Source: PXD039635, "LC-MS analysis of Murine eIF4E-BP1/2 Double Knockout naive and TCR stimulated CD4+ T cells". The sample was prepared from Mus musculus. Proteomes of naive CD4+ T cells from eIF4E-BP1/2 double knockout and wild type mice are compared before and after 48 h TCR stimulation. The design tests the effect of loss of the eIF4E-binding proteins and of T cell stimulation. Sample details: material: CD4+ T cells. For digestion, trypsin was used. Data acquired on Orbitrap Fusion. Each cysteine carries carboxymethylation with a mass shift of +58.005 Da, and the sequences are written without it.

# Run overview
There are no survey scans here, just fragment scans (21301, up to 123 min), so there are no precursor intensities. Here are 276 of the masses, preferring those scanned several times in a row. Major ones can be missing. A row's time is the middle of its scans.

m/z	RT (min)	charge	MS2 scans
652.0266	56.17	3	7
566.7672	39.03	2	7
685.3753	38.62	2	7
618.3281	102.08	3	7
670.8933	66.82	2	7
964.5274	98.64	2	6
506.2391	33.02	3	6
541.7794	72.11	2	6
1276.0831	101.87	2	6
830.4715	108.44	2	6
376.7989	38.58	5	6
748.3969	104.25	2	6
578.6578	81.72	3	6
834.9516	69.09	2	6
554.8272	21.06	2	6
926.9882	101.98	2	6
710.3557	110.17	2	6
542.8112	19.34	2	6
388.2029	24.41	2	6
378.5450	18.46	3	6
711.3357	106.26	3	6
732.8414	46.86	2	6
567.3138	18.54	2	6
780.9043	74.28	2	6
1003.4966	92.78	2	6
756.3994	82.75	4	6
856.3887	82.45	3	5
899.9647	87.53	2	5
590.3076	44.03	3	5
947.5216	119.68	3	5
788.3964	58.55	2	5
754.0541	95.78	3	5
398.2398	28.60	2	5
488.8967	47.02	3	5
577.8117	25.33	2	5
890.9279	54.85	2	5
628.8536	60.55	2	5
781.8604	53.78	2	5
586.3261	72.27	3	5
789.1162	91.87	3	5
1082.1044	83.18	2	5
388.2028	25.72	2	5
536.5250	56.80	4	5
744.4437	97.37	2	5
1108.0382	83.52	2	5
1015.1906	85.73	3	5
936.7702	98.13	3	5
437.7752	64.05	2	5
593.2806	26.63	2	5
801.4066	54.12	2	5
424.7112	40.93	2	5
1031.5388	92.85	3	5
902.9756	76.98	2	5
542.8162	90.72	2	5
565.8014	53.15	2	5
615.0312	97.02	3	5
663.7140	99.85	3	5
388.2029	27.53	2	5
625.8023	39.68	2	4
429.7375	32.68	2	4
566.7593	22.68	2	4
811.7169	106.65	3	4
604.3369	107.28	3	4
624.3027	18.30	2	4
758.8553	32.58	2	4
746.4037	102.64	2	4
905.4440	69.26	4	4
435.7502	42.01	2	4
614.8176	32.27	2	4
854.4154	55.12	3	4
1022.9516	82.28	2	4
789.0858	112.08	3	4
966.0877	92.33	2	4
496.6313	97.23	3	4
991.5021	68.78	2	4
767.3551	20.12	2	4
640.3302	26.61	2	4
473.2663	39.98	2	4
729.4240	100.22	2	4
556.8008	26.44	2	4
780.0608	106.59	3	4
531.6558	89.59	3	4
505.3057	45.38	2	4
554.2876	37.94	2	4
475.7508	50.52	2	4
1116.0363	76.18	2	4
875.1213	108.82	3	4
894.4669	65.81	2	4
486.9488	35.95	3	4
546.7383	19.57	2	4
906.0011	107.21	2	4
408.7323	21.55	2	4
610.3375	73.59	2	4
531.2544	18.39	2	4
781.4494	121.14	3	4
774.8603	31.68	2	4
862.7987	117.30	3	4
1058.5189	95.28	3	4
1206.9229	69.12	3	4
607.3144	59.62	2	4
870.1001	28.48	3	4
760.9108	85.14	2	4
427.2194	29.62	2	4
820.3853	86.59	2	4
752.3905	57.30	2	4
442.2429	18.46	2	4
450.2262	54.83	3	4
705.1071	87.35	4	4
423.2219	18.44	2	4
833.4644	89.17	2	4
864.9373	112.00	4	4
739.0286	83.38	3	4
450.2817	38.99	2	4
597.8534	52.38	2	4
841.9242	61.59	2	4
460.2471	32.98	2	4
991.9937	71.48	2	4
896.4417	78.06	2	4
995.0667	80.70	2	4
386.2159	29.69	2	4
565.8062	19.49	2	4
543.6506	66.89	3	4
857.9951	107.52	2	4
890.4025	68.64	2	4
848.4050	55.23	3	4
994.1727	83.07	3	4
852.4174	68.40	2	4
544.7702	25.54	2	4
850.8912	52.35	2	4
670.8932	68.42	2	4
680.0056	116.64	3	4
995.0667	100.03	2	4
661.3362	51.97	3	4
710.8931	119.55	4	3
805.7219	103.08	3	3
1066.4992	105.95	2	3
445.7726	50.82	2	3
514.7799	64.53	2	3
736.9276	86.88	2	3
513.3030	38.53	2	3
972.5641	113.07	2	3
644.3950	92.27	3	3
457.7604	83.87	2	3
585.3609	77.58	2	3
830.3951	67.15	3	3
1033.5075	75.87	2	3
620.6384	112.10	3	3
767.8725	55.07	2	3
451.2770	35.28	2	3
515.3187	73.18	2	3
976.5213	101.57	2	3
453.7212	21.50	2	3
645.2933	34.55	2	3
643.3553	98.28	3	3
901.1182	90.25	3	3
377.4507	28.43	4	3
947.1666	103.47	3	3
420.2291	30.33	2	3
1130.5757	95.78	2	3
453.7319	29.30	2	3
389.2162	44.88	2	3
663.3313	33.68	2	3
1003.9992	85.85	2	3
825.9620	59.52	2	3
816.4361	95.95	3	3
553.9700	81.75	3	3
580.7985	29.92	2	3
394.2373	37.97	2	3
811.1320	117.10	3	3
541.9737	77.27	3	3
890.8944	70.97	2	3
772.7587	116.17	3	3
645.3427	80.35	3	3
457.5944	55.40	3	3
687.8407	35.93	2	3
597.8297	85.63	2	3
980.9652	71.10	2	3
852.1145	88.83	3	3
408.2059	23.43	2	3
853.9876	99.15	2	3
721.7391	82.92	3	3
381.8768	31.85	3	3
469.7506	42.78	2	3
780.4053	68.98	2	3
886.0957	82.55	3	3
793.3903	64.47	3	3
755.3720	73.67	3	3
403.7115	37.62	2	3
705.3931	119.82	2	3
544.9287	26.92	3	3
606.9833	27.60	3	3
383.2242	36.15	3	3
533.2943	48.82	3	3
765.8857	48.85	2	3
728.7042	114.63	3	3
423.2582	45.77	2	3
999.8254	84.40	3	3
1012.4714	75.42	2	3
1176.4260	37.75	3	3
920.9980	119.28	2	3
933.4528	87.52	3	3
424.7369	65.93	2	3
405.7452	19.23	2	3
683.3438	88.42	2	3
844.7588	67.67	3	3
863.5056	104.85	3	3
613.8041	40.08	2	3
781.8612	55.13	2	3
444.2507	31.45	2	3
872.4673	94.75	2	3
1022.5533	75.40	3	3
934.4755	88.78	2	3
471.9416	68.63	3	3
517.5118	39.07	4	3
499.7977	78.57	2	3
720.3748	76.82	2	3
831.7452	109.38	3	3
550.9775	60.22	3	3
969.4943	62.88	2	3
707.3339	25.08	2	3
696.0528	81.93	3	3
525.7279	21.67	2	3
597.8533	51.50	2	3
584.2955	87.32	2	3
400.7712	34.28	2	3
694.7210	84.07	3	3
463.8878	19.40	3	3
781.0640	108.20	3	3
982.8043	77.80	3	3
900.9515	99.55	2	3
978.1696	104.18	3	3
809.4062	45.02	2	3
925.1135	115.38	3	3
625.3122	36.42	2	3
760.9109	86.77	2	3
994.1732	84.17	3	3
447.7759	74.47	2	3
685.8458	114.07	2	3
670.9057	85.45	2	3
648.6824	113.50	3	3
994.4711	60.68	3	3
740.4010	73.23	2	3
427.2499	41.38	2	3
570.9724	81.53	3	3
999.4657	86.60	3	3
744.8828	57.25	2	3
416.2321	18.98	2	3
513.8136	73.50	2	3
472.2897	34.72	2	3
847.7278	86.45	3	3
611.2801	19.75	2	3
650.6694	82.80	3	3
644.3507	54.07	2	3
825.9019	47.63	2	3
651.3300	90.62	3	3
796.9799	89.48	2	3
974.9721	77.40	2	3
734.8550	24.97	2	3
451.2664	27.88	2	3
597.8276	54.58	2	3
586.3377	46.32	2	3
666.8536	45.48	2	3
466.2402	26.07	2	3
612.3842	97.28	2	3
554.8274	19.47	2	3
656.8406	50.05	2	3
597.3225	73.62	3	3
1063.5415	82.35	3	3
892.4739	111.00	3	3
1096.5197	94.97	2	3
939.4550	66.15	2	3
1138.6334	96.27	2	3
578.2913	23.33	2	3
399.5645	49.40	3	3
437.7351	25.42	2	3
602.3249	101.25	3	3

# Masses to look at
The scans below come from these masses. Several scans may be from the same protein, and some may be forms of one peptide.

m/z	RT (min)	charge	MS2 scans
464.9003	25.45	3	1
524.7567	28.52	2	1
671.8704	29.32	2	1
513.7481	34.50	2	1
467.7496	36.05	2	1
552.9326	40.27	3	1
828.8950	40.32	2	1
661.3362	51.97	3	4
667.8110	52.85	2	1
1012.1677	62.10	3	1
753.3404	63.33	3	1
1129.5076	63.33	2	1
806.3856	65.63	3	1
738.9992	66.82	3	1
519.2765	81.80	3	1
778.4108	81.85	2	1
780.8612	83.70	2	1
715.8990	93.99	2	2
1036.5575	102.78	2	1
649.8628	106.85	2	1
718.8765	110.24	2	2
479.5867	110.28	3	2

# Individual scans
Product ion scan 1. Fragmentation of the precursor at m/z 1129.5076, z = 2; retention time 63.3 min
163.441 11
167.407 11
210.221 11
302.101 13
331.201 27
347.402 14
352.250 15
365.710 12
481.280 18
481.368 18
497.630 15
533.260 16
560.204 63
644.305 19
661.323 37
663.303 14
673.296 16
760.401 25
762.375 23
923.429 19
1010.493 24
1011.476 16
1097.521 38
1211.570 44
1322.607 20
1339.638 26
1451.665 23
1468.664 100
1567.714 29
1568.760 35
Rank 1: EFGEDLVEQNSSYVQDSPSK (high, 99%)
Protein: mRNA cap guanine-N(7) methyltransferase (Rnmt, Q9D0L8)
Fragment annotation: 302.101 int. GED; 331.201 y3; 533.260 y5; 560.204 b5-H2O; 644.305 y6-NH3; 661.323 y6; 673.296 b6-H2O; 760.401 y7; 1010.493 y9; 1097.521 y10; 1211.570 y11; 1322.607 y12-NH3; 1339.638 y12; 1451.665 y13-NH3; 1468.664 y13; 1567.714 y14

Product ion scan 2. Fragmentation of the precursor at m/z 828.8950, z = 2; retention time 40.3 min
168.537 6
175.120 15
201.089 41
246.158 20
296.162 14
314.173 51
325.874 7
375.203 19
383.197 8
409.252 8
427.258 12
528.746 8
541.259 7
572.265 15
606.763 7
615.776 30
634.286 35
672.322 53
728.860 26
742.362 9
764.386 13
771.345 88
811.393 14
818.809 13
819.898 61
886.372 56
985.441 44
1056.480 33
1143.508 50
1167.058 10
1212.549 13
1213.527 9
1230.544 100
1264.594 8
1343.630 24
Rank 1: EALLSSAVDHGSDEAR (high, 99%)
Protein: T-complex protein 1 subunit beta (Cct2, P80314)
Fragment annotation: 175.120 y1; 201.089 b2; 246.158 y2; 296.162 b3-H2O; 314.173 b3; 375.203 y3; 409.252 b4-H2O; 427.258 b4; 528.746 y10 2+; 572.265 y11 2+; 615.776 y12 2+; 634.286 y6; 672.322 y13 2+; 728.860 y14 2+; 764.386 y15 2+; 771.345 y7; 819.898 precursor-H2O 2+; 886.372 y8; 985.441 y9; 1056.480 y10; 1143.508 y11; 1213.527 y12-NH3; 1230.544 y12; 1264.594 b13-H2O; 1343.630 y13

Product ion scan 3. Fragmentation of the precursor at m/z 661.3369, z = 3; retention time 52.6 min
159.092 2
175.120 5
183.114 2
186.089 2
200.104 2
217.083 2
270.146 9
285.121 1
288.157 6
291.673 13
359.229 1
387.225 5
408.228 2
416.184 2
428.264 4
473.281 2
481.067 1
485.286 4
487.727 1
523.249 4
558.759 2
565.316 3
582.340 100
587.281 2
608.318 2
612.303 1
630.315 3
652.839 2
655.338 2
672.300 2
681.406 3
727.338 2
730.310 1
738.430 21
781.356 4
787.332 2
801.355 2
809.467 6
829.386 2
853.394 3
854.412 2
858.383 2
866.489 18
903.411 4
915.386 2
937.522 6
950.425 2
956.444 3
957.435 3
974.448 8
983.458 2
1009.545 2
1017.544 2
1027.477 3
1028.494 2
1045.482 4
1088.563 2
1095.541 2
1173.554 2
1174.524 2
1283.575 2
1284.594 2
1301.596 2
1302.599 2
Rank 1: SSLVNESEGAAAGAGVPGPGVR (high, 99%)
Protein: Transcription factor 7 (Tcf7, Q00417)
Fragment annotation: 175.120 y1; 186.089 int. GAG; 200.104 int. GAA; 217.083 int. ES; 270.146 b3-H2O; 288.157 b3; 291.673 y6 2+; 359.229 a4; 387.225 b4; 408.228 int. PGPGV; 428.264 y4; 485.286 y5; 565.316 y6-NH3; 582.340 y6; 612.303 b6-H2O; 630.315 b6; 655.338 precursor-H2O 3+; 681.406 y7; 738.430 y8; 809.467 y9; 866.489 y10; 903.411 b9; 937.522 y11; 956.444 b10-H2O; 974.448 b10; 1027.477 b11-H2O; 1045.482 b11; 1173.554 b13; 1301.596 b15; 1302.599 b15 isotope

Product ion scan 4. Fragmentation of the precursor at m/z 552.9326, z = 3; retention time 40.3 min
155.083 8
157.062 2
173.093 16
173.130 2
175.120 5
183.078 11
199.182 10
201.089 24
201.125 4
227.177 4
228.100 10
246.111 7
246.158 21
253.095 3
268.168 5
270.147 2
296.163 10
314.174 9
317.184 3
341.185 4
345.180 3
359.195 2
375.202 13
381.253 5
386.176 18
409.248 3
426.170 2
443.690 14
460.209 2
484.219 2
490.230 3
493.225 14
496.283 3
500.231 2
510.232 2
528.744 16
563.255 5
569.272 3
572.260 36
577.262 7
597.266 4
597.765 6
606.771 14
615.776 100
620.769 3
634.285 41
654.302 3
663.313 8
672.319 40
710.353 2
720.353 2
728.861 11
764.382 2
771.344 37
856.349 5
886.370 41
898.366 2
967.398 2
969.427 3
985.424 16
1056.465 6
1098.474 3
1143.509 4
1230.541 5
Same neutral mass as scan 2, in a different charge state and at about the same time. Recurring here: that scan's y10 2+, y11, y11 2+, y12, y12 2+, y13 2+, y14 2+ and y15 2+.
Rank 1: EALLSSAVDHGSDEAR (high, 99%)
Protein: T-complex protein 1 subunit beta (Cct2, P80314)
Fragment annotation: 173.093 a2; 173.130 int. LS-CO; 175.120 y1; 183.078 b2-H2O; 199.182 int. LL-CO; 201.089 b2; 201.125 int. LS; 227.177 int. LL; 228.100 int. SSA-H2O; 246.111 int. SSA; 246.158 y2; 253.095 int. DH; 296.163 b3-H2O; 314.174 b3; 345.180 int. SSAV; 359.195 int. LSSA; 375.202 y3; 386.176 y7 2+; 409.248 b4-H2O; 443.690 y8 2+; 484.219 y9-H2O 2+; 490.230 y4; 493.225 y9 2+; 496.283 b5-H2O; 528.744 y10 2+; 563.255 y11-H2O 2+; 572.260 y11 2+; 577.262 y5; 606.771 y12-H2O 2+; 615.776 y12 2+; 634.285 y6; 663.313 y13-H2O 2+; 672.319 y13 2+; 720.353 y14-NH3 2+; 728.861 y14 2+; 764.382 y15 2+; 771.344 y7; 886.370 y8; 1143.509 y11; 1230.541 y12

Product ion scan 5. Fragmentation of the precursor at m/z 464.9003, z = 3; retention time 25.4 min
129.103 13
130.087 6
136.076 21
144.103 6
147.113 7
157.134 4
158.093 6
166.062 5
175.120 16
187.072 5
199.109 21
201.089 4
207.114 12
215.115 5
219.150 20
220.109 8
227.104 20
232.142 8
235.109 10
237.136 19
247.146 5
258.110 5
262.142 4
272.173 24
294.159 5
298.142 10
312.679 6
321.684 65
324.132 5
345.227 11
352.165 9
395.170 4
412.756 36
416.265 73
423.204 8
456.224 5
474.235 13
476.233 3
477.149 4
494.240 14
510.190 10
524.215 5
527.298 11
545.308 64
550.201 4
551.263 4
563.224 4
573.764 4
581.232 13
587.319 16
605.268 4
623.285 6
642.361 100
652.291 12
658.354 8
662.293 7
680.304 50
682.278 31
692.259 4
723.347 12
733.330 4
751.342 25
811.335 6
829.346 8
Rank 1: VHGEAEGAPEALGR (high, 99%)
Protein: Transcription factor 7 (Tcf7, Q00417)
Fragment annotation: 158.093 y1-NH3; 175.120 y1; 187.072 int. GE; 199.109 int. PE-CO; 201.089 int. EA; 215.115 y2-NH3; 227.104 int. PE; 232.142 y2; 237.136 b2; 258.110 int. GEA; 294.159 b3; 298.142 int. APE; 312.679 y6-H2O 2+; 321.684 y6 2+; 324.132 int. HGE; 345.227 y3; 395.170 int. HGEA; 416.265 y4; 423.204 b4; 476.233 b5-H2O; 494.240 b5; 527.298 y5-H2O; 545.308 y5; 605.268 b6-H2O; 623.285 b6; 642.361 y6; 662.293 b7-H2O; 680.304 b7; 723.347 a8; 733.330 b8-H2O; 751.342 b8

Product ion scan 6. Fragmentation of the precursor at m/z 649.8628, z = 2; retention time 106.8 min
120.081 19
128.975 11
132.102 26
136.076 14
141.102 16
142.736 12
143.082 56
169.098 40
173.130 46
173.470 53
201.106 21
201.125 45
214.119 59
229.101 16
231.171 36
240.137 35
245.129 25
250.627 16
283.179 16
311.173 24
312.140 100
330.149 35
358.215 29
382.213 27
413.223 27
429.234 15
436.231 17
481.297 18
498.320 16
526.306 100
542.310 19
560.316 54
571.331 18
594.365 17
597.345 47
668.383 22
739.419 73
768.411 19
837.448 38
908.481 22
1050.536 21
Rank 1: AAAPAPFLPMTVL (high, 99%)
Protein: Transcription factor 7 (Tcf7, Q00417)
Fragment annotation: 120.081 imm F; 132.102 y1; 143.082 b2; 214.119 b3; 231.171 y2; 240.137 int. AAP; 283.179 a4; 311.173 b4; 312.140 int. PMT-H2O; 330.149 int. PMT; 358.215 int. PFL; 382.213 b5; 413.223 int. PAPF; 526.306 int. PAPFL; 542.310 y5-H2O; 560.316 y5; 739.419 b8

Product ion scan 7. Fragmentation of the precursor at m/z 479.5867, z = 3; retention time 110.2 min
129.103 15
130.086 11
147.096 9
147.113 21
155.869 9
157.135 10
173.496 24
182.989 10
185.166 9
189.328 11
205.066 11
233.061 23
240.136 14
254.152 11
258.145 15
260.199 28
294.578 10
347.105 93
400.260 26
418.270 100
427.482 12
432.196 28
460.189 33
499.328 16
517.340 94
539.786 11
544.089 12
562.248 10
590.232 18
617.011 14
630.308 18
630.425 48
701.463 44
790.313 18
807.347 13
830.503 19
Rank 1: CANLFEALVGTLK (high, 99%)
Protein: Costars family protein ABRACL (Abracl, Q4KML4)
Fragment annotation: 129.103 y1-H2O; 130.086 y1-NH3; 147.113 y1; 205.066 a2; 233.061 b2; 240.136 int. VGT-H2O; 258.145 int. VGT; 260.199 y2; 347.105 b3; 400.260 y4-H2O; 418.270 y4; 432.196 a4; 460.189 b4; 499.328 y5-H2O; 517.340 y5; 590.232 b5-NH3; 630.425 y6; 701.463 y7; 790.313 b7-NH3; 807.347 b7; 830.503 y8

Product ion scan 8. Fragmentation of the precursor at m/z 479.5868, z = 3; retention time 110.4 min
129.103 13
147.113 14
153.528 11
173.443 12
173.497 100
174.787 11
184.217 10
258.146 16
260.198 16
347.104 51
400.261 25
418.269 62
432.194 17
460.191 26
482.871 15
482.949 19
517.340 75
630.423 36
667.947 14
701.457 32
The same precursor as scan 7 and at about the same time. Shared peaks include scan 7's b3, b4, y1, y2, y4, y5, y6 and y7.
Rank 1: CANLFEALVGTLK (high, 99%)
Protein: Costars family protein ABRACL (Abracl, Q4KML4)
Fragment annotation: 129.103 y1-H2O; 147.113 y1; 258.146 int. VGT; 260.198 y2; 347.104 b3; 400.261 y4-H2O; 418.269 y4; 432.194 a4; 460.191 b4; 517.340 y5; 630.423 y6; 701.457 y7

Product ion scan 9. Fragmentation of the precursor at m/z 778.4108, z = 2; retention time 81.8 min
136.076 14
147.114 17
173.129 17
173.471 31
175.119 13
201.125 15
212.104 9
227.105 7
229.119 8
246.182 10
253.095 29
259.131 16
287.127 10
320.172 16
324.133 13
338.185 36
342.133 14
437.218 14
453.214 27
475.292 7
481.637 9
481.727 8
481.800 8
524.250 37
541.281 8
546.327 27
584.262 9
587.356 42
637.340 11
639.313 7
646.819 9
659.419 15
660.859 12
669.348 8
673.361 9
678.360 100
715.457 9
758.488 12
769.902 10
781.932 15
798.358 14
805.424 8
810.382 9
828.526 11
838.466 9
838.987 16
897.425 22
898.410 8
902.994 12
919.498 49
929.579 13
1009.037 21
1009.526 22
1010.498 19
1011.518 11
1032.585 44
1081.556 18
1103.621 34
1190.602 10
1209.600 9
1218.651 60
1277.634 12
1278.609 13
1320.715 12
Rank 1: SLHDALCVLAQTVK (high, 99%)
Protein: T-complex protein 1 subunit beta (Cct2, P80314)
Fragment annotation: 147.114 y1; 173.129 a2; 201.125 b2; 246.182 y2; 253.095 int. HD; 320.172 b3-H2O; 324.133 int. HDA; 338.185 b3; 437.218 int. LHDA; 453.214 b4; 475.292 y4; 524.250 b5; 541.281 b10 2+; 546.327 y5; 637.340 b6; 646.819 b12-H2O 2+; 659.419 y6; 669.348 y12-H2O 2+; 678.360 y12 2+; 758.488 y7; 769.902 precursor-NH3 2+; 798.358 b7; 897.425 b8; 919.498 y8; 1010.498 b9; 1032.585 y9; 1081.556 b10; 1103.621 y10; 1209.600 b11; 1218.651 y11

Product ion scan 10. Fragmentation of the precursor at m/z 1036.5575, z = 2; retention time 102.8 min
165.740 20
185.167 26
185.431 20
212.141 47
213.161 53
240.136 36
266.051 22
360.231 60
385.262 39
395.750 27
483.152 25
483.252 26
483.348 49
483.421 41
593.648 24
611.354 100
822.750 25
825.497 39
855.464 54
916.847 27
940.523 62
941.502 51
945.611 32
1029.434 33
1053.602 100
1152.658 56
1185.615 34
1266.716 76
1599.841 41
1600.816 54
Rank 1: VLFICTANVIDTIPEPLR (high, 99%)
Protein: Lon protease homolog, mitochondrial (Lonp1, Q8CGK3)
Fragment annotation: 185.167 a2; 213.161 b2; 360.231 b3; 385.262 y3; 611.354 y5; 825.497 y7; 940.523 y8; 1053.602 y9; 1152.658 y10; 1266.716 y11; 1599.841 y14

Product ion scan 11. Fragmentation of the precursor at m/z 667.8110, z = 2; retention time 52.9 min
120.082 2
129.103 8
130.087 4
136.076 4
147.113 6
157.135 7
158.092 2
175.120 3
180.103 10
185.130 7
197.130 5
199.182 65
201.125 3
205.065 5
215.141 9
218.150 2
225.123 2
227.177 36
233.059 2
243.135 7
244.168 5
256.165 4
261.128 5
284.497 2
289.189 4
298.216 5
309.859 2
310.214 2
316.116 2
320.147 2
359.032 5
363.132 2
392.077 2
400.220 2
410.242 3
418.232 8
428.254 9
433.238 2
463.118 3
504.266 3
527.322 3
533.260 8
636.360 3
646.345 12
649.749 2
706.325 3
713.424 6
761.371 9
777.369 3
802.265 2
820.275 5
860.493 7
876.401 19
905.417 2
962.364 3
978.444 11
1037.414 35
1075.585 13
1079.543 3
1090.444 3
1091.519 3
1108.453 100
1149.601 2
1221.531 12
Rank 1: ILACDDLDEAAK (high, 99%)
Protein: Succinate--CoA ligase [ADP-forming] subunit beta, mitochondrial (Sucla2, Q9Z2I9)
Fragment annotation: 129.103 y1-H2O; 130.087 y1-NH3; 147.113 y1; 157.135 int. LA-CO; 185.130 int. LA; 199.182 a2; 201.125 y2-NH3; 205.065 int. AC-CO; 218.150 y2; 227.177 b2; 233.059 int. AC; 289.189 y3; 298.216 b3; 316.116 int. DEA; 392.077 int. CDD; 400.220 y4-H2O; 418.232 y4; 463.118 int. ACDD; 533.260 y5; 646.345 y6; 761.371 y7; 876.401 y8; 1037.414 y9; 1090.444 y10-H2O; 1108.453 y10; 1221.531 y11
Another precursor seems to contribute: IM(+15.99)NTFSVVPSPK, charge 2, m/z 668.35; its peaks: 244.168 y2; 261.128 b2; 428.254 y4; 527.322 y5; 713.424 y7; 860.493 y8; 1075.585 y10

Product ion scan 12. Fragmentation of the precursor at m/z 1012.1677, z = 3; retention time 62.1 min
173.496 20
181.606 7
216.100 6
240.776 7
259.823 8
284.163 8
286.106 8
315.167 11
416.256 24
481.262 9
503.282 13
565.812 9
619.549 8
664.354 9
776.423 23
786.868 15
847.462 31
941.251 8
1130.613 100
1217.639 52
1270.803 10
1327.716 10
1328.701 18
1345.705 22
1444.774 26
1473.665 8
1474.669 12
Rank 1: LSTPLQTNCTASESVVQSPSVATTASPATK (fairly high, 90%)
Protein: Aminoacyl tRNA synthase complex-interacting multifunctional protein 1 (Aimp1, P31230)
Fragment annotation: 216.100 int. TN; 284.163 b3-H2O; 315.167 int. VQS; 416.256 y4; 503.282 y5; 565.812 y12 2+; 664.354 y14-H2O 2+; 776.423 y8; 847.462 y9; 1130.613 y12; 1217.639 y13; 1327.716 y14-H2O; 1328.701 y14-NH3; 1345.705 y14; 1444.774 y15; 1473.665 b14-H2O; 1474.669 b14-NH3

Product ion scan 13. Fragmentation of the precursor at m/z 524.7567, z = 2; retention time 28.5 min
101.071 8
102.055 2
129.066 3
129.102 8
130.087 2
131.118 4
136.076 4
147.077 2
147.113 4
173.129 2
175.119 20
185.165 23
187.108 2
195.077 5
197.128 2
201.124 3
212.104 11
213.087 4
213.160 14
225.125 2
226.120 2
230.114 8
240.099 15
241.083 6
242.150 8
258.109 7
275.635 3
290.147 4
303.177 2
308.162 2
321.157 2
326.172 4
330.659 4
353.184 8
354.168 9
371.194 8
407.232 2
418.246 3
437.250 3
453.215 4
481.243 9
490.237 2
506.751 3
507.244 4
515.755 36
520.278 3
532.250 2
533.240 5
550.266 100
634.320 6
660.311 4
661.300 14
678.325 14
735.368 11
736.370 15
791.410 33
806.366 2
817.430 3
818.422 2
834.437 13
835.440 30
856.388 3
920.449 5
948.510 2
Rank 1: QELQPYDR (high, 99%)
Protein: Transcription factor 7 (Tcf7, Q00417)
Fragment annotation: 101.071 a1; 102.055 imm E; 136.076 imm Y; 175.119 y1; 226.120 int. QP; 230.114 a2; 240.099 b2-H2O; 241.083 b2-NH3; 242.150 int. LQ; 258.109 b2; 275.635 y4 2+; 290.147 y2; 330.659 y5-H2O 2+; 353.184 b3-H2O; 354.168 b3-NH3; 371.194 b3; 453.215 y3; 481.243 b4-H2O; 515.755 precursor-H2O 2+; 532.250 y4-H2O; 533.240 y4-NH3; 550.266 y4; 660.311 y5-H2O; 661.300 y5-NH3; 678.325 y5; 791.410 y6; 856.388 b7-H2O; 920.449 y7
Another precursor seems to contribute: VIVTSESGVR, charge 2, m/z 523.80; its peaks: 213.160 b2; 418.246 y4; 634.320 y6; 735.368 y7; 834.437 y8

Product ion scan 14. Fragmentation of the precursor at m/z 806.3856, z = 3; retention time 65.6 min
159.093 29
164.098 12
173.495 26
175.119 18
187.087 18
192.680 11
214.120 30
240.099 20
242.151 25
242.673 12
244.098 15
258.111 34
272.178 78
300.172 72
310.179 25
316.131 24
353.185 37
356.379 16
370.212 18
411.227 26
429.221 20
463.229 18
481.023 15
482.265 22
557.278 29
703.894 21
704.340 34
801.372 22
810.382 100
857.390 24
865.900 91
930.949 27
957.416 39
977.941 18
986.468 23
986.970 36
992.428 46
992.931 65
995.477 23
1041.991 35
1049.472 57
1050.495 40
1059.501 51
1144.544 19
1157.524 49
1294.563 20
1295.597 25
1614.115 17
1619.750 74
Rank 1: IWEQIQPDLHTNAECVATYK (high, 99%)
Protein: Aminoacyl tRNA synthase complex-interacting multifunctional protein 1 (Aimp1, P31230)
Fragment annotation: 159.093 imm W; 240.099 int. EQ-H2O; 242.151 int. QI; 258.111 int. EQ; 272.178 a2; 300.172 b2; 310.179 y2; 316.131 int. WE; 370.212 int. QIQ; 411.227 y3; 429.221 b3; 482.265 y4; 557.278 b4; 704.340 y12 2+; 801.372 y14-H2O 2+; 810.382 y14 2+; 865.900 y15-NH3 2+; 930.949 y16 2+; 986.468 y17-NH3 2+; 986.970 y17-NH3 2+ isotope; 995.477 b17-NH3 2+; 1050.495 y18-H2O 2+; 1059.501 y18 2+; 1157.524 y10; 1619.750 y14

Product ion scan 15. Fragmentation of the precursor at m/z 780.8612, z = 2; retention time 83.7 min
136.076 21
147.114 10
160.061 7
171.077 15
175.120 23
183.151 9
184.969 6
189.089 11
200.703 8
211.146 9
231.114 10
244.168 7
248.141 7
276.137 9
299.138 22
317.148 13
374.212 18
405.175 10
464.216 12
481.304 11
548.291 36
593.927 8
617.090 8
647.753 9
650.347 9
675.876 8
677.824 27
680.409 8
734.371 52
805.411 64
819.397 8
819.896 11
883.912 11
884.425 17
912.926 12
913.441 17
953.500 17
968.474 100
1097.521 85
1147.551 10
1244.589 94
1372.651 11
Rank 1: STQFEYAWCLVR (high, 99%)
Protein: Mitochondrial fission 1 protein (Fis1, Q9CQ92)
Fragment annotation: 136.076 imm Y; 171.077 b2-H2O; 175.120 y1; 189.089 b2; 248.141 int. QF-CO; 276.137 int. QF; 299.138 b3-H2O; 317.148 b3; 464.216 b4; 548.291 y4; 677.824 y10-H2O 2+; 734.371 y5; 805.411 y6; 968.474 y7; 1097.521 y8; 1244.589 y9; 1372.651 y10

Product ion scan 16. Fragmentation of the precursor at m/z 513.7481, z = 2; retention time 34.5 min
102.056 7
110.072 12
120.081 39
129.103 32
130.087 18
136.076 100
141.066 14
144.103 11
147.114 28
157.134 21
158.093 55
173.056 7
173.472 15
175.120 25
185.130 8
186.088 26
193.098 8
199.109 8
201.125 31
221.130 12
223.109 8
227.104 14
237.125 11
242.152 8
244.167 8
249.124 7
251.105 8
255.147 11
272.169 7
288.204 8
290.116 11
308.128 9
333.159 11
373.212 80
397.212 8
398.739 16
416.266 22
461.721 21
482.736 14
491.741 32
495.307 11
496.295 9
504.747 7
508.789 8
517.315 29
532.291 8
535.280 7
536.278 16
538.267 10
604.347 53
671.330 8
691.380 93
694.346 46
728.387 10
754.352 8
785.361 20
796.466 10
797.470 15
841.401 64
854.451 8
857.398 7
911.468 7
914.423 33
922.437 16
Rank 1: NAFGTYPEK (high, 99%)
Protein: Transcription factor 7 (Tcf7, Q00417)
Fragment annotation: 102.056 imm E; 120.081 imm F; 129.103 y1-H2O; 130.087 y1-NH3; 136.076 imm Y; 147.114 y1; 158.093 a2; 186.088 b2; 333.159 b3; 373.212 y3; 504.747 precursor-H2O 2+; 536.278 y4; 694.346 y6

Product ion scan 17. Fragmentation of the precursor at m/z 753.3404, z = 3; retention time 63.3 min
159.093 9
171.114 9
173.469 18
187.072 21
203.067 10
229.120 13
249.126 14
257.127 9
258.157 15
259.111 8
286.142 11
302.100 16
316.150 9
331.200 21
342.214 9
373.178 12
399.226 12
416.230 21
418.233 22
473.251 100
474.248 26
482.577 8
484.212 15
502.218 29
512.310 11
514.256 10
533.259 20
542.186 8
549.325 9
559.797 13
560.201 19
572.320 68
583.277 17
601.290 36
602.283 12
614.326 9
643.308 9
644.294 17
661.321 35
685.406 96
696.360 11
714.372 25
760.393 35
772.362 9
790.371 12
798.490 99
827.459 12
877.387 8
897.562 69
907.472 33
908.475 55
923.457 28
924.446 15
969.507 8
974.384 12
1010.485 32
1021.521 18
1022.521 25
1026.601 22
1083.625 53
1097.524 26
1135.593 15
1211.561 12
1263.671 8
Same neutral mass as scan 1, in a different charge state and at about the same time. The peaks in common include that scan's y3, y5, y6, y7, y9, y10 and y11.
Rank 1: EFGEDLVEQNSSYVQDSPSK (high, 99%)
Protein: mRNA cap guanine-N(7) methyltransferase (Rnmt, Q9D0L8)
Fragment annotation: 249.126 a2; 259.111 b2-H2O; 302.100 int. GED; 331.200 y3; 418.233 y4; 533.259 y5; 560.201 b5-H2O; 643.308 y6-H2O; 644.294 y6-NH3; 661.321 y6; 760.393 y7; 772.362 b7-H2O; 790.371 b7; 923.457 y8; 1010.485 y9; 1097.524 y10; 1211.561 y11

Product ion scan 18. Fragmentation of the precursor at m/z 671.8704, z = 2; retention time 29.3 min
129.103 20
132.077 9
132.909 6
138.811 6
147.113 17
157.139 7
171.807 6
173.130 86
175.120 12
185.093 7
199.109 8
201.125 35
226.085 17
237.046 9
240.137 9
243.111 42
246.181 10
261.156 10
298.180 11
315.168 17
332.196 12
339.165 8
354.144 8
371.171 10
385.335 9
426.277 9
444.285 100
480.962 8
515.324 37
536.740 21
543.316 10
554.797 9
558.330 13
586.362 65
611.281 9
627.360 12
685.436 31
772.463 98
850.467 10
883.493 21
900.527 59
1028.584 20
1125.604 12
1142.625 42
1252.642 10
Rank 1: TVNQQSVAAPTVK (high, 99%)
Protein: Protein PRRC2C (Prrc2c, Q3TLH4)
Fragment annotation: 129.103 y1-H2O; 147.113 y1; 173.130 a2; 199.109 int. PT; 201.125 b2; 240.137 int. AAP; 243.111 int. NQ; 246.181 y2; 298.180 int. PTV; 315.168 b3; 371.171 int. NQQ; 426.277 y4-H2O; 444.285 y4; 515.324 y5; 586.362 y6; 685.436 y7; 772.463 y8; 883.493 y9-NH3; 900.527 y9; 1028.584 y10; 1125.604 y11-NH3; 1142.625 y11

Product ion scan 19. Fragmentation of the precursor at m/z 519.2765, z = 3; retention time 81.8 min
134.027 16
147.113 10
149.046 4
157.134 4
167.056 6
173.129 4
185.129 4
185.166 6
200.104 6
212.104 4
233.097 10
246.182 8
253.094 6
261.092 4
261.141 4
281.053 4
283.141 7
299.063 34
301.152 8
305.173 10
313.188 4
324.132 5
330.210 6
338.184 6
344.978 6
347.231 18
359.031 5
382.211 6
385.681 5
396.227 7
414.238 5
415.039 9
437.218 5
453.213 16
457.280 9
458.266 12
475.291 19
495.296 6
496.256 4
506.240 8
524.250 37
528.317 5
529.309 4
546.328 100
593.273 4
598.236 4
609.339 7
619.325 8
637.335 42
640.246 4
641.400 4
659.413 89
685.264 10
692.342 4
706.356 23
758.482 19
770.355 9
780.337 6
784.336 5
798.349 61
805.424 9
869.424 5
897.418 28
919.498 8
The same neutral mass as scan 9, in a different charge state and at about the same time. Shared peaks include scan 9's b8, y1, y2, y4, y5, y6, y7 and y8.
Rank 1: SLHDALCVLAQTVK (high, 99%)
Protein: T-complex protein 1 subunit beta (Cct2, P80314)
Fragment annotation: 147.113 y1; 157.134 int. AL-CO; 173.129 a2; 185.129 int. AL; 200.104 int. AQ; 233.097 int. CV-CO; 246.182 y2; 253.094 int. HD; 261.092 int. CV; 283.141 int. AQT-H2O; 301.152 int. AQT; 313.188 int. LAQ; 324.132 int. HDA; 330.210 y6 2+; 338.184 b3; 347.231 y3; 414.238 int. LAQT; 437.218 int. LHDA; 453.213 b4; 457.280 y4-H2O; 458.266 y4-NH3; 475.291 y4; 496.256 a5; 506.240 b5-H2O; 524.250 b5; 528.317 y5-H2O; 546.328 y5; 609.339 a6; 619.325 b6-H2O; 637.335 b6; 641.400 y6-H2O; 659.413 y6; 758.482 y7; 770.355 a7; 780.337 b7-H2O; 798.349 b7; 869.424 a8; 897.418 b8; 919.498 y8

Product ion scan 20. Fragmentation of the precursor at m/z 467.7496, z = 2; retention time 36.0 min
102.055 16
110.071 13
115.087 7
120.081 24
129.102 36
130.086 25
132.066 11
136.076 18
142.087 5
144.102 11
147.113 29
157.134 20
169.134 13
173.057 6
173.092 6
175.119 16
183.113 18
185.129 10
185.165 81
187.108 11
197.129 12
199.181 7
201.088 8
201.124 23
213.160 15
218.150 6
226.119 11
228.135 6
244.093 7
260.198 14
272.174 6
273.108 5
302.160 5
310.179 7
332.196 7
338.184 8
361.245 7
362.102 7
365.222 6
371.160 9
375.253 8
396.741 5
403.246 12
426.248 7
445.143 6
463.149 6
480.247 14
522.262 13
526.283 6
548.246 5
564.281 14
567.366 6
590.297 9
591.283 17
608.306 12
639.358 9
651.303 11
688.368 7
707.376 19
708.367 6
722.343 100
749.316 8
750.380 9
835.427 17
Rank 1: VIAECTLK (high, 99%)
Protein: Transcription factor 7 (Tcf7, Q00417)
Fragment annotation: 102.055 imm E; 129.102 y1-H2O; 130.086 y1-NH3; 147.113 y1; 185.165 a2; 213.160 b2; 260.198 y2; 361.245 y3; 362.102 int. AEC; 463.149 int. AECT; 522.262 y4; 651.303 y5; 722.343 y6; 835.427 y7

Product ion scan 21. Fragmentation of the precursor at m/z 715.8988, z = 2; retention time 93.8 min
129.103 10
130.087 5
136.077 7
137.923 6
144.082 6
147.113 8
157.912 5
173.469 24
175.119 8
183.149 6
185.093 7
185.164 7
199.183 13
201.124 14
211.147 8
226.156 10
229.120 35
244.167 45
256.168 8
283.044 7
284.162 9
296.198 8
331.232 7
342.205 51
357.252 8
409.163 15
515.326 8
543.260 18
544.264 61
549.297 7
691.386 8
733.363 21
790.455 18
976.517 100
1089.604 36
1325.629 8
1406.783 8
Rank 1: IDLLGEFQSALPK (high, 99%)
Protein: Interferon-stimulated 20 kDa exonuclease-like 2 (Isg20l2, Q3U1G5)
Fragment annotation: 129.103 y1-H2O; 130.087 y1-NH3; 147.113 y1; 183.149 int. LP-CO; 201.124 a2; 211.147 int. LP; 226.156 y2-H2O; 229.120 b2; 244.167 y2; 342.205 b3; 357.252 y3; 515.326 y5; 790.455 y7; 976.517 y9; 1089.604 y10

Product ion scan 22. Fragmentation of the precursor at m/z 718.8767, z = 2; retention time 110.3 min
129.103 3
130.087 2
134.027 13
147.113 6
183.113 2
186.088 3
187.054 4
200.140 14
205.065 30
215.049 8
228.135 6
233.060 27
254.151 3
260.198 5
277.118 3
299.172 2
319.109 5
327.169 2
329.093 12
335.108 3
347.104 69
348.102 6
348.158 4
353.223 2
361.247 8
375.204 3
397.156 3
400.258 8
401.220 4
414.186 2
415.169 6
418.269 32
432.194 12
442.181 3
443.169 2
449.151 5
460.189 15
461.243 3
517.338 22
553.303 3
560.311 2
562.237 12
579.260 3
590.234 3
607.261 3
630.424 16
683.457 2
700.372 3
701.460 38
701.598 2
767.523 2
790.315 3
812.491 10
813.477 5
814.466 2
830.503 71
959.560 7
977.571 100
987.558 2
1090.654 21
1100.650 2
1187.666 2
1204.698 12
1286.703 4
The same neutral mass as scan 8, at another charge and at about the same time. Shared peaks include that scan's b3, b4, y1, y2, y4, y5, y6 and y7.
Rank 1: CANLFEALVGTLK (high, 99%)
Protein: Costars family protein ABRACL (Abracl, Q4KML4)
Fragment annotation: 129.103 y1-H2O; 130.087 y1-NH3; 134.027 a1; 147.113 y1; 186.088 int. AN; 200.140 int. NL-CO; 205.065 a2; 215.049 b2-H2O; 228.135 int. NL; 233.060 b2; 260.198 y2; 277.118 int. FE; 299.172 int. ANL; 319.109 a3; 329.093 b3-H2O; 347.104 b3; 348.158 int. FEA; 361.247 y3; 375.204 int. NLF; 400.258 y4-H2O; 418.269 y4; 432.194 a4; 442.181 b4-H2O; 460.189 b4; 461.243 int. LFEA; 517.338 y5; 579.260 a5; 590.234 b5-NH3; 607.261 b5; 630.424 y6; 701.460 y7; 790.315 b7-NH3; 812.491 y8-H2O; 813.477 y8-NH3; 830.503 y8; 959.560 y9-H2O; 977.571 y9; 1090.654 y10; 1187.666 y11-NH3; 1204.698 y11

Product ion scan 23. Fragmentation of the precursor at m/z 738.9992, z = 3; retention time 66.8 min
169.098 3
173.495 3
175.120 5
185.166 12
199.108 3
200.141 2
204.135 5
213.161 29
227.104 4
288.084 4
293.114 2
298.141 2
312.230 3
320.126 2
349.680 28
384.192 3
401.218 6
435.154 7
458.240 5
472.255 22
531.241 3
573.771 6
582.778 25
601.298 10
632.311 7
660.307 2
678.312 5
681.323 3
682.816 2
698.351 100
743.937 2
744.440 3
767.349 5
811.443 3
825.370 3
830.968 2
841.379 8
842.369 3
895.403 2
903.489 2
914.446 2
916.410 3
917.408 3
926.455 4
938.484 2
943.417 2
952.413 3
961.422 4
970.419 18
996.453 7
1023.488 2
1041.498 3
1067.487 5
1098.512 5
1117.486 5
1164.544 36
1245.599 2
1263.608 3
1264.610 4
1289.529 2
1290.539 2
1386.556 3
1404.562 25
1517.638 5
Rank 1: KEDGTFYEFGDDIPEAPER (high, 99%)
Protein: Asparagine--tRNA ligase, cytoplasmic (Nars1, Q8BP47)
Fragment annotation: 169.098 int. AP; 175.120 y1; 199.108 int. PE-CO; 227.104 int. PE; 288.084 int. GDD; 293.114 int. YE; 298.141 int. PEA; 320.126 int. FGD; 349.680 y6 2+; 384.192 y3-NH3; 401.218 y3; 435.154 int. FGDD; 472.255 y4; 531.241 b5; 601.298 y5; 660.307 b6-H2O; 678.312 b6; 681.323 y6-NH3; 698.351 y6; 811.443 y7; 841.379 b7; 926.455 y8; 952.413 b8-H2O; 970.419 b8; 1023.488 y9-H2O; 1041.498 y9; 1098.512 y10; 1117.486 b9; 1245.599 y11; 1289.529 b11; 1290.539 b11 isotope; 1386.556 b12-H2O; 1404.562 b12; 1517.638 b13

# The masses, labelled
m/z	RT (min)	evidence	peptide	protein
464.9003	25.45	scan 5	VHGEAEGAPEALGR	Tcf7
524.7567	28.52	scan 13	QELQPYDR	Tcf7
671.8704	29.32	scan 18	TVNQQSVAAPTVK	Prrc2c
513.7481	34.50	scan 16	NAFGTYPEK	Tcf7
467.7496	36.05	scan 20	VIAECTLK	Tcf7
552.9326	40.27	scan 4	EALLSSAVDHGSDEAR	Cct2
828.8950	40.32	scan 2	EALLSSAVDHGSDEAR	Cct2
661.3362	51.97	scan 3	SSLVNESEGAAAGAGVPGPGVR	Tcf7
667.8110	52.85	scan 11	ILACDDLDEAAK	Sucla2
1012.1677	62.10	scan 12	LSTPLQTNCTASESVVQSPSVATTASPATK	Aimp1
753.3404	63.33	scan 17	EFGEDLVEQNSSYVQDSPSK	Rnmt
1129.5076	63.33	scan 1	EFGEDLVEQNSSYVQDSPSK	Rnmt
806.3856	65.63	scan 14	IWEQIQPDLHTNAECVATYK	Aimp1
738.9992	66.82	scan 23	KEDGTFYEFGDDIPEAPER	Nars1
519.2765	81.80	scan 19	SLHDALCVLAQTVK	Cct2
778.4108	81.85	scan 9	SLHDALCVLAQTVK	Cct2
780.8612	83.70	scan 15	STQFEYAWCLVR	Fis1
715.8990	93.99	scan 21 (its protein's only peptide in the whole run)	IDLLGEFQSALPK	Isg20l2 (rests on one peptide)
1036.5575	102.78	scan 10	VLFICTANVIDTIPEPLR	Lonp1
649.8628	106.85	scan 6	AAAPAPFLPMTVL	Tcf7
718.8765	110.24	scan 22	CANLFEALVGTLK	Abracl
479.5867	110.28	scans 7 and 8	CANLFEALVGTLK	Abracl

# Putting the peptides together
- Scans 2, 4, 9 and 19: 2 peptides of T-complex protein 1 subunit beta (Cct2, P80314). These scans cover residues 139-154 and 389-402 of its 535 residues.
- Scans 3, 5, 6, 13, 16 and 20: 6 peptides of Transcription factor 7 (Tcf7, Q00417). These scans cover residues 53-88, 278-285, 322-329 and 398-419 of its 419 residues.
- Scans 12 and 14: 2 peptides of Aminoacyl tRNA synthase complex-interacting multifunctional protein 1 (Aimp1, P31230). These scans cover residues 82-111 and 268-287 of its 310 residues.